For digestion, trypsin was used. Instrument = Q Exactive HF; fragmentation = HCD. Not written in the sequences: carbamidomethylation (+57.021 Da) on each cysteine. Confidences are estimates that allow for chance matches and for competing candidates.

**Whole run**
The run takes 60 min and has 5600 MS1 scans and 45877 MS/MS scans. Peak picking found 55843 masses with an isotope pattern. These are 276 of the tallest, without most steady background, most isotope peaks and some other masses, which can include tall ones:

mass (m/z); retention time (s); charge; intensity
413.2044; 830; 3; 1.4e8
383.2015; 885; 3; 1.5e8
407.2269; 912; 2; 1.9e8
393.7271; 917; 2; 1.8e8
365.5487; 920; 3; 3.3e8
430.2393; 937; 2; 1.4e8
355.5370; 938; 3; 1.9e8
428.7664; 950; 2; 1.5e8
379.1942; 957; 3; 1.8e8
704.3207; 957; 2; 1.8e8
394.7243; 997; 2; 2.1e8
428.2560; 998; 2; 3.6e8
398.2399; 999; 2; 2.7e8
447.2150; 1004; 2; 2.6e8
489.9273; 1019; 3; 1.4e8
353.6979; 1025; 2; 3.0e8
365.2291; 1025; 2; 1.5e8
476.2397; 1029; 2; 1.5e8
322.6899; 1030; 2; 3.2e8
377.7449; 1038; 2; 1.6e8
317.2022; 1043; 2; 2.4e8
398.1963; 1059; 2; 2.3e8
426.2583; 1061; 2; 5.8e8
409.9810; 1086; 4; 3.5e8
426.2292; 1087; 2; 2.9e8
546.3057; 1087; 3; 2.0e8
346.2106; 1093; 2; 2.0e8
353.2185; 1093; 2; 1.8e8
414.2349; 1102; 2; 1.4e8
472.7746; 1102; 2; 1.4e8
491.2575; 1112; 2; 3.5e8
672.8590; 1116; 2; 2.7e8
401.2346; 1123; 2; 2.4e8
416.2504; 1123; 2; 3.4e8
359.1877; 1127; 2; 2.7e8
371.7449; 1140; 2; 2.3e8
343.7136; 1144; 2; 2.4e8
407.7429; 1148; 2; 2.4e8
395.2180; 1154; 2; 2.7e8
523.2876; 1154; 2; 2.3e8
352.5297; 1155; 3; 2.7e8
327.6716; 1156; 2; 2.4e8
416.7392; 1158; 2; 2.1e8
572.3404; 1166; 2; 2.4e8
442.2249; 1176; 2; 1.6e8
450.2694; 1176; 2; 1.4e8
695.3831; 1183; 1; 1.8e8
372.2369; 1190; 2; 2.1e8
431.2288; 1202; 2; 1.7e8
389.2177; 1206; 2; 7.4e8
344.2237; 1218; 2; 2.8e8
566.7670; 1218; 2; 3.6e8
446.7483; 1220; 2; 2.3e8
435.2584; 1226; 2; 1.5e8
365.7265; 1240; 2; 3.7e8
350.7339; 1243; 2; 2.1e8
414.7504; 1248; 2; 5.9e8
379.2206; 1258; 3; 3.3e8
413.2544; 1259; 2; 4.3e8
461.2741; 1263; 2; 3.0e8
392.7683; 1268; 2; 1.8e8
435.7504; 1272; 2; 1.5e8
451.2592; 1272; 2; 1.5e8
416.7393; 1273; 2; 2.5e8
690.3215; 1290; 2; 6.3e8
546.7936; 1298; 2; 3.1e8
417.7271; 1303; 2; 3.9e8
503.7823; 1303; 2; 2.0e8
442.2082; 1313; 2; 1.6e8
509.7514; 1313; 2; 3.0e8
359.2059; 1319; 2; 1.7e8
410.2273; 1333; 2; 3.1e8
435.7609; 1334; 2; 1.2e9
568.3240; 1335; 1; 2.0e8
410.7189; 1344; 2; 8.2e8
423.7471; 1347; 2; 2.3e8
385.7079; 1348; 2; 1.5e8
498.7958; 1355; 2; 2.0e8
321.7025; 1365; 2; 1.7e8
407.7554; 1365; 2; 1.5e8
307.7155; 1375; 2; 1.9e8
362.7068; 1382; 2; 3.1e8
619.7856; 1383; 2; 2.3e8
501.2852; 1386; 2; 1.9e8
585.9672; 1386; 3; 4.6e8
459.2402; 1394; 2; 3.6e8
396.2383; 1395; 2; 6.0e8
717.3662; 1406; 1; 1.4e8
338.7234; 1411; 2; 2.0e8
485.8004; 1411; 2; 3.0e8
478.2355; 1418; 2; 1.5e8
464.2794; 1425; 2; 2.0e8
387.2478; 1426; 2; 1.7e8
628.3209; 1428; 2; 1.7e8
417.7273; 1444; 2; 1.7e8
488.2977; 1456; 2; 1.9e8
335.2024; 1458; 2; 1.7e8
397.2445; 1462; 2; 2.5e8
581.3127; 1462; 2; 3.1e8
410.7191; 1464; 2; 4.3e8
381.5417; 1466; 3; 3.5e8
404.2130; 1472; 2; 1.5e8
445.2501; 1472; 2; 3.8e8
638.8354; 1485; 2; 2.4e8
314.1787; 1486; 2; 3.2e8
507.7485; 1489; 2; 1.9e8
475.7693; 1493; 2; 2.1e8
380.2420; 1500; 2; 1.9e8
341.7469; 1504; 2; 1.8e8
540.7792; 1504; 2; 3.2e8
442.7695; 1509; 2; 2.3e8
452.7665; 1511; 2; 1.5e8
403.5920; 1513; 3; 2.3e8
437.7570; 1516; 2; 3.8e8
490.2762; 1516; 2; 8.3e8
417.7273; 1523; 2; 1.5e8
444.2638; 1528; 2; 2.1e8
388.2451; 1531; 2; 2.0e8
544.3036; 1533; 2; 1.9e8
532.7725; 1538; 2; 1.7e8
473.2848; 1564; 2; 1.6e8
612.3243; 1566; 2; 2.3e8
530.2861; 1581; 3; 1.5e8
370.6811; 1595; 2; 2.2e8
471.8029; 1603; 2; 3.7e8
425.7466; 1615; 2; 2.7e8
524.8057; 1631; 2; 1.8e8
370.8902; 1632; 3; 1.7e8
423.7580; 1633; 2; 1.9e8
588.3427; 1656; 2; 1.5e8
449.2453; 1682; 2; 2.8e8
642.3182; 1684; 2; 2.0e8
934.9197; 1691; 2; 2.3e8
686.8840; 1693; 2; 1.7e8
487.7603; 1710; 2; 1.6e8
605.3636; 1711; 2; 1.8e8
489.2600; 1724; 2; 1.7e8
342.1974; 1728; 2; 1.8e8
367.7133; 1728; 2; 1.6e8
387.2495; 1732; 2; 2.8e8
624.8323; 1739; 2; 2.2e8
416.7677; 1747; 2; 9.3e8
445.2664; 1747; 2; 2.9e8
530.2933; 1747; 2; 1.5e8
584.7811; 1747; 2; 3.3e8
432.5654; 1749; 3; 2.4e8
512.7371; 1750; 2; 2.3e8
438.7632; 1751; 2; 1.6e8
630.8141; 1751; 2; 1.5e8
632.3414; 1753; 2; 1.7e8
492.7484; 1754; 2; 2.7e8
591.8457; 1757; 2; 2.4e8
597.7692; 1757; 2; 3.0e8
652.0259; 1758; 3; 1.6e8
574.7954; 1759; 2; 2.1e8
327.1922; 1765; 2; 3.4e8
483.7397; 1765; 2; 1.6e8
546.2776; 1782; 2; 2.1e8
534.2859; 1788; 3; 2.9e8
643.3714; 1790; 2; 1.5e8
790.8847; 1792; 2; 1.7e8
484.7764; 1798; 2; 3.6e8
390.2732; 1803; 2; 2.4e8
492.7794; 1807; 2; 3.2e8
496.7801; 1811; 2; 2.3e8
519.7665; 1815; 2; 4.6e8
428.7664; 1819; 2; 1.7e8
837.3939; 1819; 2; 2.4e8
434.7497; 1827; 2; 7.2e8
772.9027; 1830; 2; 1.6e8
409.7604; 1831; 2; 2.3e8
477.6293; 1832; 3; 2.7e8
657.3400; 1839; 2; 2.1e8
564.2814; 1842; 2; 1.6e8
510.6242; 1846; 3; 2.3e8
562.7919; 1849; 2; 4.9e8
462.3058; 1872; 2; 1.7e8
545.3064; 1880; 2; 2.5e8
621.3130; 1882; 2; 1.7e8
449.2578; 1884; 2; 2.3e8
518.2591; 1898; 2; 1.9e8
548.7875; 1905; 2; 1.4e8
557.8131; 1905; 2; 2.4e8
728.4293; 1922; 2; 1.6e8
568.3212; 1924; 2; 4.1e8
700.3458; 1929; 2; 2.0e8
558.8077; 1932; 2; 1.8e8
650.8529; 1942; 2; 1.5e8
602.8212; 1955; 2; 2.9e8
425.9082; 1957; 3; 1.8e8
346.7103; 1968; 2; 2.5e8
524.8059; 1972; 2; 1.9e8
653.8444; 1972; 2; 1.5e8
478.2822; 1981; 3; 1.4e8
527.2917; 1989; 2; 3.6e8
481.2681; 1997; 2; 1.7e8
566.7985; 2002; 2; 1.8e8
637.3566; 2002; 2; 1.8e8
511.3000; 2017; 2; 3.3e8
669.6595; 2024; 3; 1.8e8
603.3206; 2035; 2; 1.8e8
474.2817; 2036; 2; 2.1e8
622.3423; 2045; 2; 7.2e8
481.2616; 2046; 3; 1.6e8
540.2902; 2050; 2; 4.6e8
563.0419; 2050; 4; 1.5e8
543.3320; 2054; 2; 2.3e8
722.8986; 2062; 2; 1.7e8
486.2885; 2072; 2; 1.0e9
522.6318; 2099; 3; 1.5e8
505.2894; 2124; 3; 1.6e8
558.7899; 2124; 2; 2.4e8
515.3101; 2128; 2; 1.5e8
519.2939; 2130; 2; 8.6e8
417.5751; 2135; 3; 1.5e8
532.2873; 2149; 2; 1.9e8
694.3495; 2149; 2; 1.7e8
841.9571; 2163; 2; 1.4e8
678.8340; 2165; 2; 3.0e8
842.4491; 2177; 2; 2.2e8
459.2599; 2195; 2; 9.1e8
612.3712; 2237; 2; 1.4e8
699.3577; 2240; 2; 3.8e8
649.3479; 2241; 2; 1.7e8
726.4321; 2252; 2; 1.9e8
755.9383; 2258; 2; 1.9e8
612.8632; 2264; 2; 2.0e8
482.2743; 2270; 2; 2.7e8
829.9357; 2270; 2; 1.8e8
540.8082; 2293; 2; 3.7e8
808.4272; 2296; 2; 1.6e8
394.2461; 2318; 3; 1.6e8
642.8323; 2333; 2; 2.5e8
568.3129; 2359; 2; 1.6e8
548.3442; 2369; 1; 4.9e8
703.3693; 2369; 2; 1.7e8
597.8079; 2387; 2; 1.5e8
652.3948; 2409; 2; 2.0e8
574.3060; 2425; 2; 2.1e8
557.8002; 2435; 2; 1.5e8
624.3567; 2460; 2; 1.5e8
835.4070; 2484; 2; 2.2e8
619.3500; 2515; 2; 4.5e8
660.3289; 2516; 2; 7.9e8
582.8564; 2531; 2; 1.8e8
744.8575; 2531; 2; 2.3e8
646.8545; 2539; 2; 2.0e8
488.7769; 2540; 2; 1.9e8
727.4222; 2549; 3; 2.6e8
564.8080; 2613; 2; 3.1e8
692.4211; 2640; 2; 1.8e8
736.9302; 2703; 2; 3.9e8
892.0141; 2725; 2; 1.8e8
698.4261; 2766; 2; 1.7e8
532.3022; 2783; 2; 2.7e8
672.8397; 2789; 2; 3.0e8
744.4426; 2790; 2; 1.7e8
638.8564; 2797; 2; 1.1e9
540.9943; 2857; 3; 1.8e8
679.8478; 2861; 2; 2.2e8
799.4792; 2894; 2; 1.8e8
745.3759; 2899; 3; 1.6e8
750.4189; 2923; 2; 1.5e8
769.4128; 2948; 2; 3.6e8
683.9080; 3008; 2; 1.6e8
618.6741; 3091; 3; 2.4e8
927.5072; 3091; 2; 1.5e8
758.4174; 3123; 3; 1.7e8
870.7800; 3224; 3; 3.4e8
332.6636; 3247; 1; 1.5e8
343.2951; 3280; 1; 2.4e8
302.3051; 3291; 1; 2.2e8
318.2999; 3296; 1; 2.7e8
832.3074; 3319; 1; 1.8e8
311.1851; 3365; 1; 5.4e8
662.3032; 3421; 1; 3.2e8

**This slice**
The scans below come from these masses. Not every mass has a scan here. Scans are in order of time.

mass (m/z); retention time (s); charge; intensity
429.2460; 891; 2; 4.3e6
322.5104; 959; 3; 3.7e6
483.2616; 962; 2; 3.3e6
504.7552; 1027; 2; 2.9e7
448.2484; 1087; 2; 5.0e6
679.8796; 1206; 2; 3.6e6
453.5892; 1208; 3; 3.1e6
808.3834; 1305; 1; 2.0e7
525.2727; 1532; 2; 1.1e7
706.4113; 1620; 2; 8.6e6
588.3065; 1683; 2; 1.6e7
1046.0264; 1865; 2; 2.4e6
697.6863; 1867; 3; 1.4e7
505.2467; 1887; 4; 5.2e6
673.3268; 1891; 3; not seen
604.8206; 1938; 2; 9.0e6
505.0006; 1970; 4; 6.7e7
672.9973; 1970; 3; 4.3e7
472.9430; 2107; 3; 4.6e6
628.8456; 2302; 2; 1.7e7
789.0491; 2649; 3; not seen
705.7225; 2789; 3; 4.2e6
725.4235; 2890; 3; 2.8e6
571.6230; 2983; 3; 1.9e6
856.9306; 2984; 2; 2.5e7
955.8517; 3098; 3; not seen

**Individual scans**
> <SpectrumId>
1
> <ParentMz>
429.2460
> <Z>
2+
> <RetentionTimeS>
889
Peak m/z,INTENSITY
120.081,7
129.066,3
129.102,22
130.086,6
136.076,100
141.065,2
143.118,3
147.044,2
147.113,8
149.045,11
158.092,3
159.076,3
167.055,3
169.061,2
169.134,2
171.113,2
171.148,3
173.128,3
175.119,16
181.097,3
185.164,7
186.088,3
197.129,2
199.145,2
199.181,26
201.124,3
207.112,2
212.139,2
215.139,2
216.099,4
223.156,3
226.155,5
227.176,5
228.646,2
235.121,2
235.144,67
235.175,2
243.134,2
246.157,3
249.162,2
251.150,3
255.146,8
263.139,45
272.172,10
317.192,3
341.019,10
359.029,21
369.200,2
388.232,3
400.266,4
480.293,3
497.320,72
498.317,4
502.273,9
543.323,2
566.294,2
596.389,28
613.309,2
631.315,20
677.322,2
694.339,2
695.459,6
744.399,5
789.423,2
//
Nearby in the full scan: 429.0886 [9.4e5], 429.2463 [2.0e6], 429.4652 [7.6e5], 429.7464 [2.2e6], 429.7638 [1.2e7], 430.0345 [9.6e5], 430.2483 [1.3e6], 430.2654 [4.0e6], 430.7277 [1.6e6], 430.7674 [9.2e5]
Likeliest peptide: LLENAAAR - confident, 99%
Peaks accounted for:
  158.092 y1-NH3
  175.119 y1
  199.181 a2
  227.176 b2
  246.157 y2
  317.192 y3
  388.232 y4
  502.273 y5
  613.309 y6-H2O
  631.315 y6
  744.399 y7
Likely also present: YVVPKPR/2 at m/z 429.76, with b2 263.139, y2 272.172, y3 400.266, y4 497.320, y5 596.389, y6 695.459

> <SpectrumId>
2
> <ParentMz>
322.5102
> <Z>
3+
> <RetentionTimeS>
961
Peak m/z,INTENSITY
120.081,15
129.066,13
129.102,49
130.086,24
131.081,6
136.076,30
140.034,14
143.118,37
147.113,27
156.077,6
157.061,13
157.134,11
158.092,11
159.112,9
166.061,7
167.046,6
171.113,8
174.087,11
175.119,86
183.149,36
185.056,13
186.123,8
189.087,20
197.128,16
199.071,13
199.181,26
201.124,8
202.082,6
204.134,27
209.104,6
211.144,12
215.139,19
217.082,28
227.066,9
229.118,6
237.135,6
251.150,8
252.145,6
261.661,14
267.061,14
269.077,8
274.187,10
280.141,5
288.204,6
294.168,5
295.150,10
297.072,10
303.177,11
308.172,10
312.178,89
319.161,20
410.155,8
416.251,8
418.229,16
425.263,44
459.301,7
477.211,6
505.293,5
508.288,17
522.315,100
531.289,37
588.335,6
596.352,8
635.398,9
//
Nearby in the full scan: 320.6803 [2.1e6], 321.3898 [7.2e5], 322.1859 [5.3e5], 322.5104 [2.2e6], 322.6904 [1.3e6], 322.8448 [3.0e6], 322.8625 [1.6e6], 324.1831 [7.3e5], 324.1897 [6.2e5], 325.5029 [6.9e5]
Likeliest peptide: NSELPIHR - confident, 99%
Peaks accounted for:
  158.092 y1-NH3
  174.087 a2
  175.119 y1
  185.056 b2-NH3
  202.082 b2
  261.661 y4 2+
  294.168 y2-H2O
  295.150 y2-NH3
  312.178 y2
  425.263 y3
  505.293 y4-NH3
  522.315 y4
  635.398 y5

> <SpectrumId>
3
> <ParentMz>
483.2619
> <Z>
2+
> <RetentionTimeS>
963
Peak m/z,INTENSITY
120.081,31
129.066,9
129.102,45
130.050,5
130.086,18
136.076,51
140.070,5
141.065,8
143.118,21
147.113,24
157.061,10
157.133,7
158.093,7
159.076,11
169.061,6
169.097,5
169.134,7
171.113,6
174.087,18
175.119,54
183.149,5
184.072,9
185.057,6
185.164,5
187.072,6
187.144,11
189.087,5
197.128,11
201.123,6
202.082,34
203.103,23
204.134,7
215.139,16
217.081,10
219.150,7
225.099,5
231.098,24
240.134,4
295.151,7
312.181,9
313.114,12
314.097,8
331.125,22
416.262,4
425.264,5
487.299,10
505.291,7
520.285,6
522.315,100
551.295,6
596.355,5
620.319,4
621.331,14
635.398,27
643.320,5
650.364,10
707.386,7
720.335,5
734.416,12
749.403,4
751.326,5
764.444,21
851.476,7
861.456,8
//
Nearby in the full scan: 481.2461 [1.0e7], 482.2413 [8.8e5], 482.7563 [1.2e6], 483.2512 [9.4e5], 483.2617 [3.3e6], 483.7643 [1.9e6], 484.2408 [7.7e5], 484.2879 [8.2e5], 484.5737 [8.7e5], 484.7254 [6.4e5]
Same neutral mass as scan 2, at another charge and at about the same time. Shared peaks include that scan's b2, y1, y2, y3, y4 and y5.
Likeliest peptide: NSELPIHR - confident, 99%
Peaks accounted for:
  158.093 y1-NH3
  174.087 a2
  175.119 y1
  184.072 b2-H2O
  185.057 b2-NH3
  189.087 internal-SE-CO
  202.082 b2
  217.081 internal-SE
  295.151 y2-NH3
  312.181 y2
  313.114 b3-H2O
  314.097 b3-NH3
  331.125 b3
  425.264 y3
  505.291 y4-NH3
  522.315 y4
  635.398 y5
  764.444 y6
  851.476 y7

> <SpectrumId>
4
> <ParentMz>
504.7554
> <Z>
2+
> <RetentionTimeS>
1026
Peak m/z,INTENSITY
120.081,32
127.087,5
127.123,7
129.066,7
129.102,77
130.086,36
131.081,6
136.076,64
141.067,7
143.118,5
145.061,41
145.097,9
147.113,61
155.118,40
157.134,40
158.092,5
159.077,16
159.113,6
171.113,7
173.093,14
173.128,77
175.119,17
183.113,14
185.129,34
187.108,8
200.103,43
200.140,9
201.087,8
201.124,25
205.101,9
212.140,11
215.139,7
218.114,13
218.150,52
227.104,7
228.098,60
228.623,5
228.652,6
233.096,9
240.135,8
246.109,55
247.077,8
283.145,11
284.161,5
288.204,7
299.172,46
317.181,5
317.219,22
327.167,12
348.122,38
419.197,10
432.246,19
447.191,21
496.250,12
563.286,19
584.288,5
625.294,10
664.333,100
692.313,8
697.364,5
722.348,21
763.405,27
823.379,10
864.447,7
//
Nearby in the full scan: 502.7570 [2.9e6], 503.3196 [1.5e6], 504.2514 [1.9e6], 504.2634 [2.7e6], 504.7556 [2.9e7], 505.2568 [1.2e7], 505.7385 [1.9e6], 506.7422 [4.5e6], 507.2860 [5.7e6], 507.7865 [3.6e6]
Likeliest peptide: SGTVTMDVAK - confident, 99%
Peaks accounted for:
  129.102 y1-H2O
  130.086 y1-NH3
  131.081 internal-GT-CO
  141.067 internal-GT-H2O
  143.118 internal-VA-CO
  145.061 b2
  147.113 y1
  159.077 internal-GT
  171.113 internal-VA
  200.140 y2-H2O
  201.124 y2-NH3
  205.101 internal-TM-CO
  218.114 a3
  218.150 y2
  228.098 b3-H2O
  233.096 internal-TM
  246.109 b3
  247.077 internal-MD
  317.219 y3
  327.167 b4-H2O
  348.122 internal-TMD
  432.246 y4
  447.191 internal-VTMD
  563.286 y5
  664.333 y6
  763.405 y7
  864.447 y8

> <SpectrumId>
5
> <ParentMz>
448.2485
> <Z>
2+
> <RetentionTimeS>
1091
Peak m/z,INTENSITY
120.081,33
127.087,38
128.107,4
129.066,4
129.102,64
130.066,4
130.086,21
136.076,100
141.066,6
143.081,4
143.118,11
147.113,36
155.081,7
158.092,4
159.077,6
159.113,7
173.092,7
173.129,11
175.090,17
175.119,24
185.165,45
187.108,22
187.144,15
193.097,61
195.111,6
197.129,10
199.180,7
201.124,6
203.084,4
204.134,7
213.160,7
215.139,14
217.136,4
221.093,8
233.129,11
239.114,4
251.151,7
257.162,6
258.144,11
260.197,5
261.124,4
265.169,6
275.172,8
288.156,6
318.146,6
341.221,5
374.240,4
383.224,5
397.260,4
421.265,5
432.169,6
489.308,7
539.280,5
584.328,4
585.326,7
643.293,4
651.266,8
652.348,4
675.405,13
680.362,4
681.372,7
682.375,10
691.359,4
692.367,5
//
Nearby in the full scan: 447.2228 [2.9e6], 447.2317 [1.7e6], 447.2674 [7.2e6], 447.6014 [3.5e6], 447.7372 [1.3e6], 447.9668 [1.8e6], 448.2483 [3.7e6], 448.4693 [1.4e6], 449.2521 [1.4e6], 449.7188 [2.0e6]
Likeliest peptide: GYSVTIQK - possible, 60%
Peaks accounted for:
  129.102 y1-H2O
  130.086 y1-NH3
  136.076 Imm-Y
  147.113 y1
  193.097 a2
  203.084 b2-H2O
  221.093 b2
  257.162 y2-H2O
  258.144 y2-NH3
  275.172 y2
  288.156 internal-SVT
  489.308 y4
  675.405 y6

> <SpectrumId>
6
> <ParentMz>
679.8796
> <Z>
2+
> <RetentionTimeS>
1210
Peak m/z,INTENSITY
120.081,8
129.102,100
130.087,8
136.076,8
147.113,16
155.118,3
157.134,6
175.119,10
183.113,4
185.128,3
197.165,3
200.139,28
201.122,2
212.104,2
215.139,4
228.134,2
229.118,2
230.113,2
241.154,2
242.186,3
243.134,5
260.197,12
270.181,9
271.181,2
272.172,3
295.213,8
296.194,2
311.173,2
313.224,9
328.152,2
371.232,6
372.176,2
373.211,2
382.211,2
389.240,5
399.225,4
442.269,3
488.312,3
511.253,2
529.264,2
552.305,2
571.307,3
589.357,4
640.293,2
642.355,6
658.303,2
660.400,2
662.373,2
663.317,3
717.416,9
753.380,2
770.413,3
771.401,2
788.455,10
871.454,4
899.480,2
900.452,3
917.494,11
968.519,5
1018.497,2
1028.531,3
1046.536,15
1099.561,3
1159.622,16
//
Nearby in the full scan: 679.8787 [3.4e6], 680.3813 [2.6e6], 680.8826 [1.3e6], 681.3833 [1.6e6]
Likeliest peptide: AKLEEAGATVELK - confident, 99%
Peaks accounted for:
  129.102 y1-H2O
  130.087 y1-NH3
  147.113 y1
  183.113 b2-NH3
  200.139 b2
  201.122 internal-TV
  212.104 internal-GAT-H2O
  215.139 internal-LE-CO
  229.118 internal-VE
  230.113 internal-GAT
  242.186 y2-H2O
  243.134 internal-LE
  260.197 y2
  295.213 b3-H2O
  296.194 b3-NH3
  313.224 b3
  371.232 y3-H2O
  372.176 internal-LEE
  389.240 y3
  442.269 b4
  488.312 y4
  571.307 b5
  589.357 y5
  660.400 y6
  717.416 y7
  753.380 b8-NH3
  770.413 b8
  788.455 y8
  871.454 b9
  899.480 y9-H2O
  917.494 y9
  1028.531 y10-H2O
  1046.536 y10
  1099.561 b11
  1159.622 y11

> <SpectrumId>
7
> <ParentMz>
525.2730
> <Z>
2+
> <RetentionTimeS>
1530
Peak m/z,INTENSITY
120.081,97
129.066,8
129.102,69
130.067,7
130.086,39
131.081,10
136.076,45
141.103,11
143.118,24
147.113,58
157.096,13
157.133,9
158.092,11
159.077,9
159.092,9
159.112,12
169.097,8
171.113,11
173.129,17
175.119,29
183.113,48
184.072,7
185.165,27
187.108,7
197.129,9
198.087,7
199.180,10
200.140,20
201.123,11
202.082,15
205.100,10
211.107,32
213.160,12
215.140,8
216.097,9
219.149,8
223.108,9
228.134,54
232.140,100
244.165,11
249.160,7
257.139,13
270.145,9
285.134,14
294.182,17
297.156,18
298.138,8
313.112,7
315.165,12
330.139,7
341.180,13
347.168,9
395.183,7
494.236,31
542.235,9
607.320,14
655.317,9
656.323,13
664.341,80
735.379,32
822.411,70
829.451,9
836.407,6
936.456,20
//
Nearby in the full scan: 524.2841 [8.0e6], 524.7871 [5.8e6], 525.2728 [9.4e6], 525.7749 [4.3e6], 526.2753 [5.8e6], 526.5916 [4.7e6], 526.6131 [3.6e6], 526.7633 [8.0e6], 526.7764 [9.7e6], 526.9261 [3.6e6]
Likeliest peptide: LNSAGLFDGR - confident, 99%
Peaks accounted for:
  120.081 Imm-F
  129.066 internal-AG
  131.081 internal-SA-CO
  143.118 internal-GL-CO
  158.092 y1-NH3
  159.077 internal-SA
  171.113 internal-GL
  175.119 y1
  184.072 internal-NS-H2O
  198.087 internal-SAG-H2O
  200.140 a2
  202.082 internal-NS
  211.107 b2-NH3
  216.097 internal-SAG
  228.134 b2
  232.140 y2
  297.156 b3-H2O
  298.138 b3-NH3
  315.165 b3
  330.139 y3-NH3
  347.168 y3
  494.236 y4
  607.320 y5
  664.341 y6
  735.379 y7
  822.411 y8
  936.456 y9

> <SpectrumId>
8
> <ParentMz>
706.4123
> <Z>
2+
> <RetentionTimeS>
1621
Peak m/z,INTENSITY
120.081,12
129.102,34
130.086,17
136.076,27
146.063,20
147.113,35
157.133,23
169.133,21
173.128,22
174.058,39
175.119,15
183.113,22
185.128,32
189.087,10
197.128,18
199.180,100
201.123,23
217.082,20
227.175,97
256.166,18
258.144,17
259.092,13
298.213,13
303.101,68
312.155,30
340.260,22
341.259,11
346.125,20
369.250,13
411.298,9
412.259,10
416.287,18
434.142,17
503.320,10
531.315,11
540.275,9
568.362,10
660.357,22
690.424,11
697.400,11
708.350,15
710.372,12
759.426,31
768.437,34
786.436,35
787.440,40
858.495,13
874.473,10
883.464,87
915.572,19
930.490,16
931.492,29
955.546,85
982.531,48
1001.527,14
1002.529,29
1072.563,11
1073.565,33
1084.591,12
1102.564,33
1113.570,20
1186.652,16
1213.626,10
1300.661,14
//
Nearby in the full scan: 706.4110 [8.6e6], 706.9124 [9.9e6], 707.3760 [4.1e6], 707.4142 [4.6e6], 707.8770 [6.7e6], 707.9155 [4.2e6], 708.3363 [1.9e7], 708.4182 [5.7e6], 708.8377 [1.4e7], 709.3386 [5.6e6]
Likeliest peptide: LIIAAGSPGEGVVTK - confident, 99%
Peaks accounted for:
  129.102 y1-H2O
  130.086 y1-NH3
  147.113 y1
  199.180 a2
  227.175 b2
  256.166 internal-IAA
  298.213 internal-IIA
  340.260 b3
  369.250 internal-IIAA
  411.298 b4
  503.320 y5
  697.400 p-H2O 2+
  786.436 y8
  930.490 y10
  1001.527 y11
  1072.563 y12

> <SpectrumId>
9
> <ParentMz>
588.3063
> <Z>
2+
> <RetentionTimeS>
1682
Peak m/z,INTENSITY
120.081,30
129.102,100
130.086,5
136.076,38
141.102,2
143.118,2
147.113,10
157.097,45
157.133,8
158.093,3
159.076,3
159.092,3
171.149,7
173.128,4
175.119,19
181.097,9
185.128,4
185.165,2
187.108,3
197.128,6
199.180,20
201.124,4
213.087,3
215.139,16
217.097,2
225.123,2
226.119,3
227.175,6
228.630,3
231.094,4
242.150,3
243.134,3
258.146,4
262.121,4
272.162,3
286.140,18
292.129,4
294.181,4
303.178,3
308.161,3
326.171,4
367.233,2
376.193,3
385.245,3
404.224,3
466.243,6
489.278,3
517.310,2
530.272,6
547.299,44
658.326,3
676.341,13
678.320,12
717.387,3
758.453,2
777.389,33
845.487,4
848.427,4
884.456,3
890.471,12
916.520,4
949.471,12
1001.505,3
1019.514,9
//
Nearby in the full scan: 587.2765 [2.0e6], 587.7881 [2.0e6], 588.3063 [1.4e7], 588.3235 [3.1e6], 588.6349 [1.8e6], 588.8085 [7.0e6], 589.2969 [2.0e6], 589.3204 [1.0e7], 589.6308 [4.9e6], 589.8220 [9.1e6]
Likeliest peptide: GVELTEPFQR - confident, 99%
Peaks accounted for:
  120.081 Imm-F
  129.102 a2
  157.097 b2
  158.093 y1-NH3
  175.119 y1
  197.128 internal-LT-H2O
  215.139 internal-LT
  225.123 internal-EL-H2O
  243.134 internal-EL
  258.146 a3
  286.140 b3
  303.178 y2
  530.272 y4-NH3
  547.299 y4
  658.326 y5-H2O
  676.341 y5
  777.389 y6
  890.471 y7
  1019.514 y8

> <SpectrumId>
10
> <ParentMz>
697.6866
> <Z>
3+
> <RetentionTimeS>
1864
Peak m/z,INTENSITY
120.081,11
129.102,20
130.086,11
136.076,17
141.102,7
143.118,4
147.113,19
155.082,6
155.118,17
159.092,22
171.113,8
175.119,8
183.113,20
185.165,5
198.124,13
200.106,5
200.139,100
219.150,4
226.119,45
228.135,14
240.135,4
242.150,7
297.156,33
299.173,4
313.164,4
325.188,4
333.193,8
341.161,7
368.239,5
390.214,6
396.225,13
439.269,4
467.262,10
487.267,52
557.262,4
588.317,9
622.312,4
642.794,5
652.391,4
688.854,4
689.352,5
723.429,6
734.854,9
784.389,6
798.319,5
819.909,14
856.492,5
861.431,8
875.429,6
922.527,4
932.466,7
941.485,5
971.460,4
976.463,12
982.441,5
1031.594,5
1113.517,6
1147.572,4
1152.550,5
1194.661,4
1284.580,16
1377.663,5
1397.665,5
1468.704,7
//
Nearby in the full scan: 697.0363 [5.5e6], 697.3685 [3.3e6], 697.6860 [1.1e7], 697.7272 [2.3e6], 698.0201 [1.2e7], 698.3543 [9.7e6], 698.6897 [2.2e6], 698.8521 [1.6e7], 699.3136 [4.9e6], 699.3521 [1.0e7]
Likeliest peptide: NLPQAVAIGNHDCLTPGWK - confident, 99%
Peaks accounted for:
  129.102 y1-H2O
  130.086 y1-NH3
  143.118 internal-AV-CO
  147.113 y1
  155.082 internal-PG
  159.092 Imm-W
  171.113 internal-AV
  198.124 internal-PQ-CO
  200.139 a2
  226.119 internal-PQ
  228.135 b2
  242.150 internal-AVA
  297.156 internal-PQA
  299.173 internal-QAV
  325.188 b3
  333.193 y2
  341.161 internal-PGW
  390.214 y3
  396.225 internal-PQAV
  467.262 internal-PQAVA
  487.267 y4
  557.262 y9 2+
  588.317 y5
  642.794 y11 2+
  734.854 y13 2+
  784.389 y14 2+
  819.909 y15 2+
  861.431 y7
  875.429 y16-NH3 2+
  932.466 y17 2+
  976.463 y8
  1113.517 y9
  1284.580 y11
  1397.665 y12
  1468.704 y13

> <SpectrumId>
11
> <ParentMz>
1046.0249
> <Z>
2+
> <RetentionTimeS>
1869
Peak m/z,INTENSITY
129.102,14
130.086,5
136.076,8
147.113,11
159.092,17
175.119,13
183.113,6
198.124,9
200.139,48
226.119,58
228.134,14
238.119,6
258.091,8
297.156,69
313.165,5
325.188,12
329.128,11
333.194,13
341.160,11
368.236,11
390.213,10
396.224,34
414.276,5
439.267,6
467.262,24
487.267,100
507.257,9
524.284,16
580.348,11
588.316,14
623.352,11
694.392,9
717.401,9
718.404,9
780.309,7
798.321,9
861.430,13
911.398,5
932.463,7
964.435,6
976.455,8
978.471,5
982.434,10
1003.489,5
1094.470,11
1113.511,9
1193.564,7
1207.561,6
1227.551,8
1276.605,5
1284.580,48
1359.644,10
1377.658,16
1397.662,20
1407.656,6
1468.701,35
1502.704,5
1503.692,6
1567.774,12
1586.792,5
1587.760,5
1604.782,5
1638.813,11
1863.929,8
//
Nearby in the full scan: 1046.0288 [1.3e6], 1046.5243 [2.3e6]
The same neutral mass as scan 10, at another charge and at about the same time. Shared peaks include scan 10's y5, y7, y8, y9, y11, y12, y13 and y17 2+.
Likeliest peptide: NLPQAVAIGNHDCLTPGWK - confident, 99%
Peaks accounted for:
  129.102 y1-H2O
  130.086 y1-NH3
  147.113 y1
  159.092 Imm-W
  198.124 internal-PQ-CO
  200.139 a2
  226.119 internal-PQ
  228.134 b2
  297.156 internal-PQA
  325.188 b3
  333.194 y2
  341.160 internal-PGW
  390.213 y3
  396.224 internal-PQAV
  467.262 internal-PQAVA
  487.267 y4
  507.257 b5-NH3
  524.284 b5
  580.348 internal-PQAVAI
  588.316 y5
  623.352 b6
  694.392 b7
  861.430 y7
  932.463 y17 2+
  976.455 y8
  1113.511 y9
  1227.551 y10
  1284.580 y11
  1397.662 y12
  1468.701 y13
  1567.774 y14
  1586.792 b15-H2O
  1587.760 b15-NH3
  1604.782 b15
  1638.813 y15
  1863.929 y17

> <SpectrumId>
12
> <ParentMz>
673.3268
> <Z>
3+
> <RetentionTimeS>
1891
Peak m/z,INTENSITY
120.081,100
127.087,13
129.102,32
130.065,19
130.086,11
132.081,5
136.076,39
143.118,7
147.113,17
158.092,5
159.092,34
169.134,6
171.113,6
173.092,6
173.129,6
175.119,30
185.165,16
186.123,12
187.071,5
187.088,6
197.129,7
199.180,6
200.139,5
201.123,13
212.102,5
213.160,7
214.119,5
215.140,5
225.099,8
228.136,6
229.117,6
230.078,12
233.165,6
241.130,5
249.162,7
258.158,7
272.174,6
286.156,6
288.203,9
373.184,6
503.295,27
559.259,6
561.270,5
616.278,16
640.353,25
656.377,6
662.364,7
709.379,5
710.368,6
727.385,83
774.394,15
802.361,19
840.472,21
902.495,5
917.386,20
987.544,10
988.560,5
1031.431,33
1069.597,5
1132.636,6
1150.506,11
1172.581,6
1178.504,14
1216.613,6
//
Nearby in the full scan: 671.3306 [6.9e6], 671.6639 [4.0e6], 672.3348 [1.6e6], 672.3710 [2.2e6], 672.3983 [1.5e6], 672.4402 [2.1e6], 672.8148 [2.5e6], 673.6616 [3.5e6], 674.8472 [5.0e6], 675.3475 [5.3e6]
Likeliest peptide: TRDWGWN[Deamidated]NFISHSQLR - probable, 90%; or TRDWGWNN[Deamidated]FISHSQLR - unlikely, 10%
Same sequence; the site is what is uncertain.
Fragments explained for the first candidate:
  120.081 Imm-F
  158.092 y1-NH3
  159.092 Imm-W
  173.129 internal-IS-CO
  175.119 y1
  201.123 internal-IS
  225.099 internal-SH
  230.078 internal-N[Deamidated]N
  241.130 b2-NH3
  258.158 b2
  288.203 y2
  373.184 b3
  503.295 y4
  559.259 b4
  616.278 b5
  640.353 y5
  709.379 y6-H2O
  710.368 y6-NH3
  727.385 y6
  802.361 b6
  840.472 y7
  917.386 b7
  987.544 y8
  1031.431 b8
  1150.506 a9
  1178.504 b9
  1216.613 y10

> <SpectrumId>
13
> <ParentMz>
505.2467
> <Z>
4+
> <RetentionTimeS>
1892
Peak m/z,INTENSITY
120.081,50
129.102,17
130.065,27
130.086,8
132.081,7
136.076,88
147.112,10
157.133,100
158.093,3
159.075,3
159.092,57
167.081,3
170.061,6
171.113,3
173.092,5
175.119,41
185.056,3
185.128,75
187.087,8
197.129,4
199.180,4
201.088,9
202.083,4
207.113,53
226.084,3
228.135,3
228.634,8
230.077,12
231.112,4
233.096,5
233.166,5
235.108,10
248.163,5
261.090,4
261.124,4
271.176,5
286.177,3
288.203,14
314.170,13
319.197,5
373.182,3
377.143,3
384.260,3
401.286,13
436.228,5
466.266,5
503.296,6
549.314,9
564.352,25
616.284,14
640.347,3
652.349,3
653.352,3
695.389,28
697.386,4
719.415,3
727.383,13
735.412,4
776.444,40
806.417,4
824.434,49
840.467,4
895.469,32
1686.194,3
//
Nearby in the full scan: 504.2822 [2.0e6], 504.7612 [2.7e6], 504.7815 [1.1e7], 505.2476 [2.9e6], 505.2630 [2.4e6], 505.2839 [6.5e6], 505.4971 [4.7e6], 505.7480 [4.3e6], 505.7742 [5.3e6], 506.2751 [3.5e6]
Likeliest peptide: TRDWGWN[Deamidated]NFISHSQLR - possible, 50%; or TRDWGWNN[Deamidated]FISHSQLR - possible, 40%
Fragments explained for the first candidate:
  120.081 Imm-F
  158.093 y1-NH3
  159.092 Imm-W
  175.119 y1
  271.176 y2-NH3
  288.203 y2
  373.182 b3
  377.143 internal-N[Deamidated]NF
  503.296 y4
  616.284 b5
  640.347 y5
  727.383 y6
  840.467 y7

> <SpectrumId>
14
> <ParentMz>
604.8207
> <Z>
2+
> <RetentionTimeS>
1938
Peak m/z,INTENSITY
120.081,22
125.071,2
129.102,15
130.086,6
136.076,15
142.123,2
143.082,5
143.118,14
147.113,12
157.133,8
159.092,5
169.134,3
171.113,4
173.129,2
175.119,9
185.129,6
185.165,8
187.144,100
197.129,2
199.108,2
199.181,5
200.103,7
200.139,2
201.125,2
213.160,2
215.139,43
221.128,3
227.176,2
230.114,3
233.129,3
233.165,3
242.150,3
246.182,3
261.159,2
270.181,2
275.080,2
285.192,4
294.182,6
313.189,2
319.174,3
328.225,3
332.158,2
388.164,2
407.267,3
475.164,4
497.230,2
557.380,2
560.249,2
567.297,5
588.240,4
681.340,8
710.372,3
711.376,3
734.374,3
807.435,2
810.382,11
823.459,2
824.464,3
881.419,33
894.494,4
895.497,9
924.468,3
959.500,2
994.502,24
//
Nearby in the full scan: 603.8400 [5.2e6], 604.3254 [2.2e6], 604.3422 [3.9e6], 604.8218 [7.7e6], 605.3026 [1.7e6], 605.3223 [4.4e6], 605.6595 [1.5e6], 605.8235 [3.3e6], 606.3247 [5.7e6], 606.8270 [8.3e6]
Likeliest peptide: TLIAENCLFK - confident, 99%
Peaks accounted for:
  120.081 Imm-F
  129.102 y1-H2O
  130.086 y1-NH3
  147.113 y1
  157.133 internal-IA-CO
  185.129 internal-IA
  187.144 a2
  197.129 b2-H2O
  199.181 internal-LI-CO
  215.139 b2
  227.176 internal-LI
  233.165 internal-LF-CO
  261.159 internal-LF
  275.080 internal-NC
  294.182 y2
  328.225 b3
  388.164 internal-NCL
  407.267 y3
  475.164 internal-AENC
  567.297 y4
  681.340 y5
  810.382 y6
  881.419 y7
  994.502 y8

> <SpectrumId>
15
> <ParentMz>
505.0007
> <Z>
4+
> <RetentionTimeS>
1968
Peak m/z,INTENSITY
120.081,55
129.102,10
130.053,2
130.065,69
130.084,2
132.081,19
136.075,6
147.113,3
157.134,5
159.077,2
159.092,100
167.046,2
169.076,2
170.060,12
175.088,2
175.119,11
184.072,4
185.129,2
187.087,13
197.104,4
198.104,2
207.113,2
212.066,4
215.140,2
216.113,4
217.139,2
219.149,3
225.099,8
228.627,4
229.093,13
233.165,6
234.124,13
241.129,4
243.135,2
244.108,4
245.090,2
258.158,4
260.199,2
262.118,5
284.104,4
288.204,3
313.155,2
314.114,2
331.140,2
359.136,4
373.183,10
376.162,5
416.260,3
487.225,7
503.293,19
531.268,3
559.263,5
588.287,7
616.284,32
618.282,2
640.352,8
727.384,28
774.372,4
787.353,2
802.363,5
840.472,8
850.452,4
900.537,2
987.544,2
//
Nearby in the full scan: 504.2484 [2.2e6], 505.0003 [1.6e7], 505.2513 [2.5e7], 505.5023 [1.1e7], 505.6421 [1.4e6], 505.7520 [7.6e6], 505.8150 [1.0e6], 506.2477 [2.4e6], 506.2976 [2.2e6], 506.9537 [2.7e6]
Against scan 12, this peptide measures about 0.98 Da lighter. Recurring here: that scan's b6, y1, y2, y4, y5, y6, y7 and y8.
Likeliest peptide: TRDWGWNNFISHSQLR - confident, 99%
Peaks accounted for:
  120.081 Imm-F
  159.092 Imm-W
  175.119 y1
  197.104 internal-SH-CO
  216.113 internal-WG-CO
  225.099 internal-SH
  229.093 internal-NN
  234.124 internal-NF-CO
  241.129 b2-NH3
  243.135 y6 3+
  244.108 internal-WG
  258.158 b2
  262.118 internal-NF
  288.204 y2
  359.136 internal-DWG
  373.183 b3
  376.162 internal-NNF
  416.260 y3
  503.293 y4
  531.268 a4
  559.263 b4
  588.287 a5
  616.284 b5
  640.352 y5
  727.384 y6
  774.372 a6
  802.363 b6
  840.472 y7
  987.544 y8

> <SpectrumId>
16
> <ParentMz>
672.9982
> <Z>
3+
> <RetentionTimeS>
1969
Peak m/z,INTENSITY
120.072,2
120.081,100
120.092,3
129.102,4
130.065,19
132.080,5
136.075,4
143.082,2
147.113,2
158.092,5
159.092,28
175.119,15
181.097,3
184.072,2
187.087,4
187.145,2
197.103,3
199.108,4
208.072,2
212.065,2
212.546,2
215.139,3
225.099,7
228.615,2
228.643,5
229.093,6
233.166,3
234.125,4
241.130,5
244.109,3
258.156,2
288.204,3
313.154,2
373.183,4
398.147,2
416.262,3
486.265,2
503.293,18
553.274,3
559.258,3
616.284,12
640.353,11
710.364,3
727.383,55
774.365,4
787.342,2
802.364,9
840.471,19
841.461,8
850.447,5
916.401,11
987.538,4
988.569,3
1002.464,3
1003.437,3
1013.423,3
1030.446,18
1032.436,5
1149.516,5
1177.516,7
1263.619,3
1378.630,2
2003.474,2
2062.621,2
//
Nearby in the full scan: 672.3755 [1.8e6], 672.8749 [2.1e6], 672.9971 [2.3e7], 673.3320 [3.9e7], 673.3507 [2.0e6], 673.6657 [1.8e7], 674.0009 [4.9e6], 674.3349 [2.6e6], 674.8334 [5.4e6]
Same neutral mass as scan 15, at another charge and at about the same time. The peaks in common include that scan's y1, y2, y3, y4, y5, y6, y7 and y8.
Likeliest peptide: TRDWGWNNFISHSQLR - confident, 99%
Peaks accounted for:
  120.081 Imm-F
  158.092 y1-NH3
  159.092 Imm-W
  175.119 y1
  197.103 internal-SH-CO
  225.099 internal-SH
  229.093 internal-NN
  241.130 b2-NH3
  244.109 internal-WG
  258.156 b2
  288.204 y2
  373.183 b3
  416.262 y3
  486.265 y4-NH3
  503.293 y4
  559.258 b4
  616.284 b5
  640.353 y5
  710.364 y6-NH3
  727.383 y6
  774.365 a6
  802.364 b6
  840.471 y7
  916.401 b7
  987.538 y8
  1013.423 b8-NH3
  1030.446 b8
  1149.516 a9
  1177.516 b9

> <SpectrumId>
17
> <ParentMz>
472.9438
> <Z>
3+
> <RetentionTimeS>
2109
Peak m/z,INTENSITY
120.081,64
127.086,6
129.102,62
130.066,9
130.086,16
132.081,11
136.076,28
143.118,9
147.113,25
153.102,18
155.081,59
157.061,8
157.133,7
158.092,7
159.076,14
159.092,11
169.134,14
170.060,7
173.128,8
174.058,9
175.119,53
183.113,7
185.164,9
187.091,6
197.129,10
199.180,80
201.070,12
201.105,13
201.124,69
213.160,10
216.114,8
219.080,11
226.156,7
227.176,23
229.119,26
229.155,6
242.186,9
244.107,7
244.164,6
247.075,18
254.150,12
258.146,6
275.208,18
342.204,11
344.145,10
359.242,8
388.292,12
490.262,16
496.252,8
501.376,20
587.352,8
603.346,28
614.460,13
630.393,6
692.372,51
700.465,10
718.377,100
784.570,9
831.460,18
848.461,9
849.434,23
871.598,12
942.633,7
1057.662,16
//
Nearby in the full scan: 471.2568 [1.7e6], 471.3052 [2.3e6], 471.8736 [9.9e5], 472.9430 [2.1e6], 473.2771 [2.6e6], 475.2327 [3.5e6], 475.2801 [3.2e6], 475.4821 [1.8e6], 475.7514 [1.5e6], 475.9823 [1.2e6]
Likeliest peptide: MDIDASGLILLKK - probable, 90%
Peaks accounted for:
  129.102 y1-H2O
  130.086 y1-NH3
  147.113 y1
  219.080 a2
  247.075 b2
  275.208 y2
  388.292 y3
  501.376 y4
  614.460 y5
  784.570 y7
  871.598 y8
  942.633 y9
  1057.662 y10

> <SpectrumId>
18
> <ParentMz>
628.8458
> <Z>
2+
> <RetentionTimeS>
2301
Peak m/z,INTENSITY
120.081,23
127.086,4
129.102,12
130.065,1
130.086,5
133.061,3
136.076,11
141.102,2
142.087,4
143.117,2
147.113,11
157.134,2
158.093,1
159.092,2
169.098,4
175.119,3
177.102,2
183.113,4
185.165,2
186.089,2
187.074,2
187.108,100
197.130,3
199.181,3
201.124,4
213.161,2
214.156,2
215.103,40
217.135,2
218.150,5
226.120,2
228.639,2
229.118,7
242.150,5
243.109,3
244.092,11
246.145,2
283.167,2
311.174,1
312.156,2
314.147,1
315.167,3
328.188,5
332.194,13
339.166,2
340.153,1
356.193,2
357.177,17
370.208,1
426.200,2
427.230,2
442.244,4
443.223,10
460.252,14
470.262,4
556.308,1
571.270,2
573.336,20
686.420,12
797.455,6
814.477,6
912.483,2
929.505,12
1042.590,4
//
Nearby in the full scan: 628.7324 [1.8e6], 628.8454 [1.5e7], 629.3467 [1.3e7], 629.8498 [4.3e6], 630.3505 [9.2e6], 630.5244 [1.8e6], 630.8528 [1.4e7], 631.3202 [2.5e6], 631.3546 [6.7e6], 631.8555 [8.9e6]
Likeliest peptide: DVLDQIIQNAK - confident, 99%
Peaks accounted for:
  129.102 y1-H2O
  130.086 y1-NH3
  147.113 y1
  158.093 internal-NA-CO
  185.165 internal-VL-CO
  186.089 internal-NA
  187.108 a2
  201.124 y2-NH3
  213.161 internal-VL
  214.156 internal-QI-CO
  215.103 b2
  218.150 y2
  229.118 internal-LD
  242.150 internal-QI
  243.109 internal-QN
  244.092 internal-DQ
  314.147 internal-QNA
  315.167 y3-NH3
  328.188 b3
  332.194 y3
  356.193 internal-IQN
  357.177 internal-LDQ
  427.230 internal-IQNA
  442.244 y4-H2O
  443.223 y4-NH3
  460.252 y4
  470.262 internal-LDQI
  556.308 y5-NH3
  571.270 b5
  573.336 y5
  686.420 y6
  814.477 y7
  912.483 y8-NH3
  929.505 y8
  1042.590 y9

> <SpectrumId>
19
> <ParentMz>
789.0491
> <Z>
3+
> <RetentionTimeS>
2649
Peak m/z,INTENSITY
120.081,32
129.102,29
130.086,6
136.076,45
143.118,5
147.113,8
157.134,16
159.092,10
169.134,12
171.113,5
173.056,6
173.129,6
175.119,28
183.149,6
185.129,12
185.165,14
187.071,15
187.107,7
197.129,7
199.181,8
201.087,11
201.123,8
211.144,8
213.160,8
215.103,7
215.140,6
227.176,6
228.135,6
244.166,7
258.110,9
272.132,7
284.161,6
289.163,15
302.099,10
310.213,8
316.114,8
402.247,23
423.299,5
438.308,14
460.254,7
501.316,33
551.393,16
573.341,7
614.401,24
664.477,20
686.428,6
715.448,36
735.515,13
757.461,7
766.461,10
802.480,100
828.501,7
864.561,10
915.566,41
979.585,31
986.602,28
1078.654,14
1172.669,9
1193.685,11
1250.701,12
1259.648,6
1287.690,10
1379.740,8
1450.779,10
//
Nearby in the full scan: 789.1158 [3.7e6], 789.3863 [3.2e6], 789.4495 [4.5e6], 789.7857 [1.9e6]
Likeliest peptide: GMYMQEAVPVGEGGMAAIIGLDR - probable, 90%
Peaks accounted for:
  136.076 Imm-Y
  175.119 y1
  272.132 y2-H2O
  460.254 y4
  573.341 y5
  686.428 y6
  757.461 y7
  828.501 y8
  1259.648 y13
Likely also present: KPLVIIAEDVDGEALSTLVLNR/3 at m/z 789.12, with y2 289.163, y3 402.247, b4 438.308, y4 501.316, b5 551.393, y5 614.401, b6 664.477, y6 715.448, b7 735.515, y7 802.480, b8 864.561, y8 915.566, b9 979.585, y9 986.602, b10 1078.654, y11 1172.669, b11 1193.685, b12 1250.701, y12 1287.690, b14 1450.779

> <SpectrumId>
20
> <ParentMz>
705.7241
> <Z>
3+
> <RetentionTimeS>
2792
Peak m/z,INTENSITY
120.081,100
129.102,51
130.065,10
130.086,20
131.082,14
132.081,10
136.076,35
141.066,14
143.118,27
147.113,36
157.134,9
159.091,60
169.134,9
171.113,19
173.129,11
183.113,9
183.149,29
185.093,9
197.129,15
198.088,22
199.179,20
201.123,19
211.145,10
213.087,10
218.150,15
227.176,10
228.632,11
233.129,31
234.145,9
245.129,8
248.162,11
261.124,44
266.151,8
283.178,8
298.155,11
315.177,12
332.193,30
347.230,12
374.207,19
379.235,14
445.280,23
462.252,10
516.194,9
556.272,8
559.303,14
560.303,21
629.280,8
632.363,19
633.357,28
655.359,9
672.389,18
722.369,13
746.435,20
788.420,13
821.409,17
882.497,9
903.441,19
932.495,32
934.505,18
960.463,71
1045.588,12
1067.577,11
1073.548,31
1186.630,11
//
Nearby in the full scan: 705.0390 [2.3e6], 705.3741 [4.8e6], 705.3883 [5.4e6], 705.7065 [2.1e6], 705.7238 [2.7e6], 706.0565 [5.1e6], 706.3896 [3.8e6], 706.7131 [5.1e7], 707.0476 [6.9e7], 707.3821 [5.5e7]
Likeliest peptide: LGANEAPPAIISSFLGTQLSK picked at isotope +1 - confident, 99%
Peaks accounted for:
  120.081 Imm-F
  129.102 y1-H2O
  130.086 y1-NH3
  143.118 a2
  147.113 y1
  171.113 b2
  234.145 y2
  266.151 internal-APP
  347.230 y3
  379.235 internal-PPAI
  556.272 b6
  559.303 y5-NH3
  560.303 y5-NH3 13C
  633.357 y6
  746.435 y7
  821.409 b9
  934.505 b10
  1067.577 y10

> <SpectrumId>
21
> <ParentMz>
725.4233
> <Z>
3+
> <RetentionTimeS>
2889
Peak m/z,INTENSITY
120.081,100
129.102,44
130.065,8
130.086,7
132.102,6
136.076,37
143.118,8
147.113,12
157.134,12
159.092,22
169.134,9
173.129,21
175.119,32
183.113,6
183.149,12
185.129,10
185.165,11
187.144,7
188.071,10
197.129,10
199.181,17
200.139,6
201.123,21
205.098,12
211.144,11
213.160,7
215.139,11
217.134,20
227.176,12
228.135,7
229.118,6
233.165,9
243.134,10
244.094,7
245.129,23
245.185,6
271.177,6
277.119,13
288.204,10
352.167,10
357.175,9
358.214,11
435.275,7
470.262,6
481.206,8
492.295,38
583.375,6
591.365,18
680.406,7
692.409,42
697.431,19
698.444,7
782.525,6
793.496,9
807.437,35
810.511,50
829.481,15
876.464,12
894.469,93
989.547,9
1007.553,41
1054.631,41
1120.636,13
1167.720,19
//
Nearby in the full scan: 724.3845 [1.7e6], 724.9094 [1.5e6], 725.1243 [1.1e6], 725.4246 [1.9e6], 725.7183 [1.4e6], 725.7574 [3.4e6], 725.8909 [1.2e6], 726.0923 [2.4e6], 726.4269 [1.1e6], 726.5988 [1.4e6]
Likeliest peptide: KVIIENLPFLLSDTVGFIR - confident, 99%
Peaks accounted for:
  120.081 Imm-F
  173.129 internal-LS-CO
  175.119 y1
  183.113 internal-LS-H2O
  185.165 internal-VI-CO
  199.181 internal-II-CO
  200.139 internal-NL-CO
  201.123 internal-LS
  205.098 internal-GF
  211.144 b2-NH3
  213.160 internal-VI
  215.139 internal-IE-CO
  217.134 internal-PF-CO
  227.176 internal-II
  228.135 internal-NL
  243.134 internal-IE
  244.094 internal-EN
  245.129 internal-PF
  271.177 y2-NH3
  288.204 y2
  357.175 internal-IEN
  358.214 internal-LPF
  435.275 y3
  470.262 internal-IIEN
  492.295 y4
  591.365 y5
  680.406 b6-NH3
  692.409 y6
  697.431 b6
  807.437 y7
  810.511 b7
  876.464 y8-H2O
  894.469 y8
  989.547 y9-H2O
  1007.553 y9
  1054.631 b9
  1120.636 y10
  1167.720 b10

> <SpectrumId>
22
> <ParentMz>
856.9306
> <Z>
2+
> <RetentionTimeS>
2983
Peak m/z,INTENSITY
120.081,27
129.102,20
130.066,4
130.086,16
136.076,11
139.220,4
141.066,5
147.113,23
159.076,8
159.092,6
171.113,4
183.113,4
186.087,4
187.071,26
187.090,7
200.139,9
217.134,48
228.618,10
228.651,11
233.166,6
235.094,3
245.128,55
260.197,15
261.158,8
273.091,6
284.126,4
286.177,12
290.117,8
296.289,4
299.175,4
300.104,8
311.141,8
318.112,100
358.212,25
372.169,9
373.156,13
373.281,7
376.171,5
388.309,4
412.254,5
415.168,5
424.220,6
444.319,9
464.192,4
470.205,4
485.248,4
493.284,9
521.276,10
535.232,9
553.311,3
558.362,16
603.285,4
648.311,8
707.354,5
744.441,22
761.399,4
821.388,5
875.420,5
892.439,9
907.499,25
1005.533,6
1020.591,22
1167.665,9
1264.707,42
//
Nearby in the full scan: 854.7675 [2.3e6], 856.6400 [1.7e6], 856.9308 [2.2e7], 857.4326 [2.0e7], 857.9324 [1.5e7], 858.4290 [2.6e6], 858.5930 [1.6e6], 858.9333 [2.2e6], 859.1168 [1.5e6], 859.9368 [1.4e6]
Likeliest peptide: ADMMPFLYWNALLK - confident, 99%
Peaks accounted for:
  120.081 Imm-F
  129.102 y1-H2O
  130.086 y1-NH3
  136.076 Imm-Y
  147.113 y1
  159.076 a2
  159.092 Imm-W
  186.087 internal-NA
  187.071 b2
  217.134 internal-PF-CO
  233.166 internal-FL-CO
  245.128 internal-PF
  260.197 y2
  261.158 internal-FL
  290.117 a3
  300.104 b3-H2O
  318.112 b3
  358.212 internal-PFL
  372.169 internal-WNA
  373.281 y3
  376.171 internal-MPF
  412.254 internal-NALL
  444.319 y4
  464.192 internal-YWN
  485.248 internal-WNAL
  521.276 internal-PFLY
  535.232 internal-YWNA
  558.362 y5
  707.354 internal-PFLYW
  744.441 y6
  907.499 y7
  1020.591 y8
  1167.665 y9
  1264.707 y10

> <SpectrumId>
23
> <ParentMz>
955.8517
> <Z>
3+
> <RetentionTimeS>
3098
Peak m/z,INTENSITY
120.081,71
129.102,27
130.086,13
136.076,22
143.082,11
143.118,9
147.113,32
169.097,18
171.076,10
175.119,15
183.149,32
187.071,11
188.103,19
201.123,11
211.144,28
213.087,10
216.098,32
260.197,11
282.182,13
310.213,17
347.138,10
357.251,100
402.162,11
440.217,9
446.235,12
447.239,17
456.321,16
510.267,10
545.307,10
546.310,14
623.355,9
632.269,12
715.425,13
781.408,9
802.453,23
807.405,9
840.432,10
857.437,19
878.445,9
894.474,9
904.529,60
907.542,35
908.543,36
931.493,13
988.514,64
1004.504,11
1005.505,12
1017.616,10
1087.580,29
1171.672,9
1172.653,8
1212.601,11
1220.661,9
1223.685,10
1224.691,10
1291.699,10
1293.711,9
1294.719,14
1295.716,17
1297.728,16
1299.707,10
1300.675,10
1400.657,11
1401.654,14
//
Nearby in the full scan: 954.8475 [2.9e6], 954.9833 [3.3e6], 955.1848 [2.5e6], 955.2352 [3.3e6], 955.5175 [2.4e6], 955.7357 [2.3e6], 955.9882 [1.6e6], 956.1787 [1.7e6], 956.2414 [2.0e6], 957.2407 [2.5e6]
Likeliest peptide: unassigned
Part of the spectrum fits: NTADLDKVFTENDIEAVIHFAANSLVGESMQVPLK/4 at m/z 954.73, with y1 147.113, b2 216.098, y2 260.197, y3 357.251, b4 402.162, y4 456.321, y7 802.453, b8 857.437, y8 931.493, y9 988.514, b9 1004.504, y10 1087.580

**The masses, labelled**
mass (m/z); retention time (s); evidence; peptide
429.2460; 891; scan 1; LLENAAAR
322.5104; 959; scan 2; NSELPIHR
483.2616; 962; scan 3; NSELPIHR
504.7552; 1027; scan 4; SGTVTMDVAK
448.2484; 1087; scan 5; GYSVTIQK (uncertain)
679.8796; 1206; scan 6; AKLEEAGATVELK
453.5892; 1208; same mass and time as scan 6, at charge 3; AKLEEAGATVELK
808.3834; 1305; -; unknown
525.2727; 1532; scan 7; LNSAGLFDGR
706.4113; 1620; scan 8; LIIAAGSPGEGVVTK
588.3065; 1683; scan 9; GVELTEPFQR
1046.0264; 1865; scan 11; NLPQAVAIGNHDCLTPGWK
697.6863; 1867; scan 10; NLPQAVAIGNHDCLTPGWK
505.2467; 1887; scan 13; TRDWGWN[Deamidated]NFISHSQLR (uncertain)
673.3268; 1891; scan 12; TRDWGWN[Deamidated]NFISHSQLR (site uncertain)
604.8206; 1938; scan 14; TLIAENCLFK
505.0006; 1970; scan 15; TRDWGWNNFISHSQLR
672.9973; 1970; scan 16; TRDWGWNNFISHSQLR
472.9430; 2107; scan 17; MDIDASGLILLKK
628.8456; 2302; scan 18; DVLDQIIQNAK
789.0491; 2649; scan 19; GMYMQEAVPVGEGGMAAIIGLDR
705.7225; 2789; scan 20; LGANEAPPAIISSFLGTQLSK picked at isotope +1
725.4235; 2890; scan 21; KVIIENLPFLLSDTVGFIR
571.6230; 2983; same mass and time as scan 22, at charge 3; ADMMPFLYWNALLK
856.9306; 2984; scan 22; ADMMPFLYWNALLK
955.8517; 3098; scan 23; unknown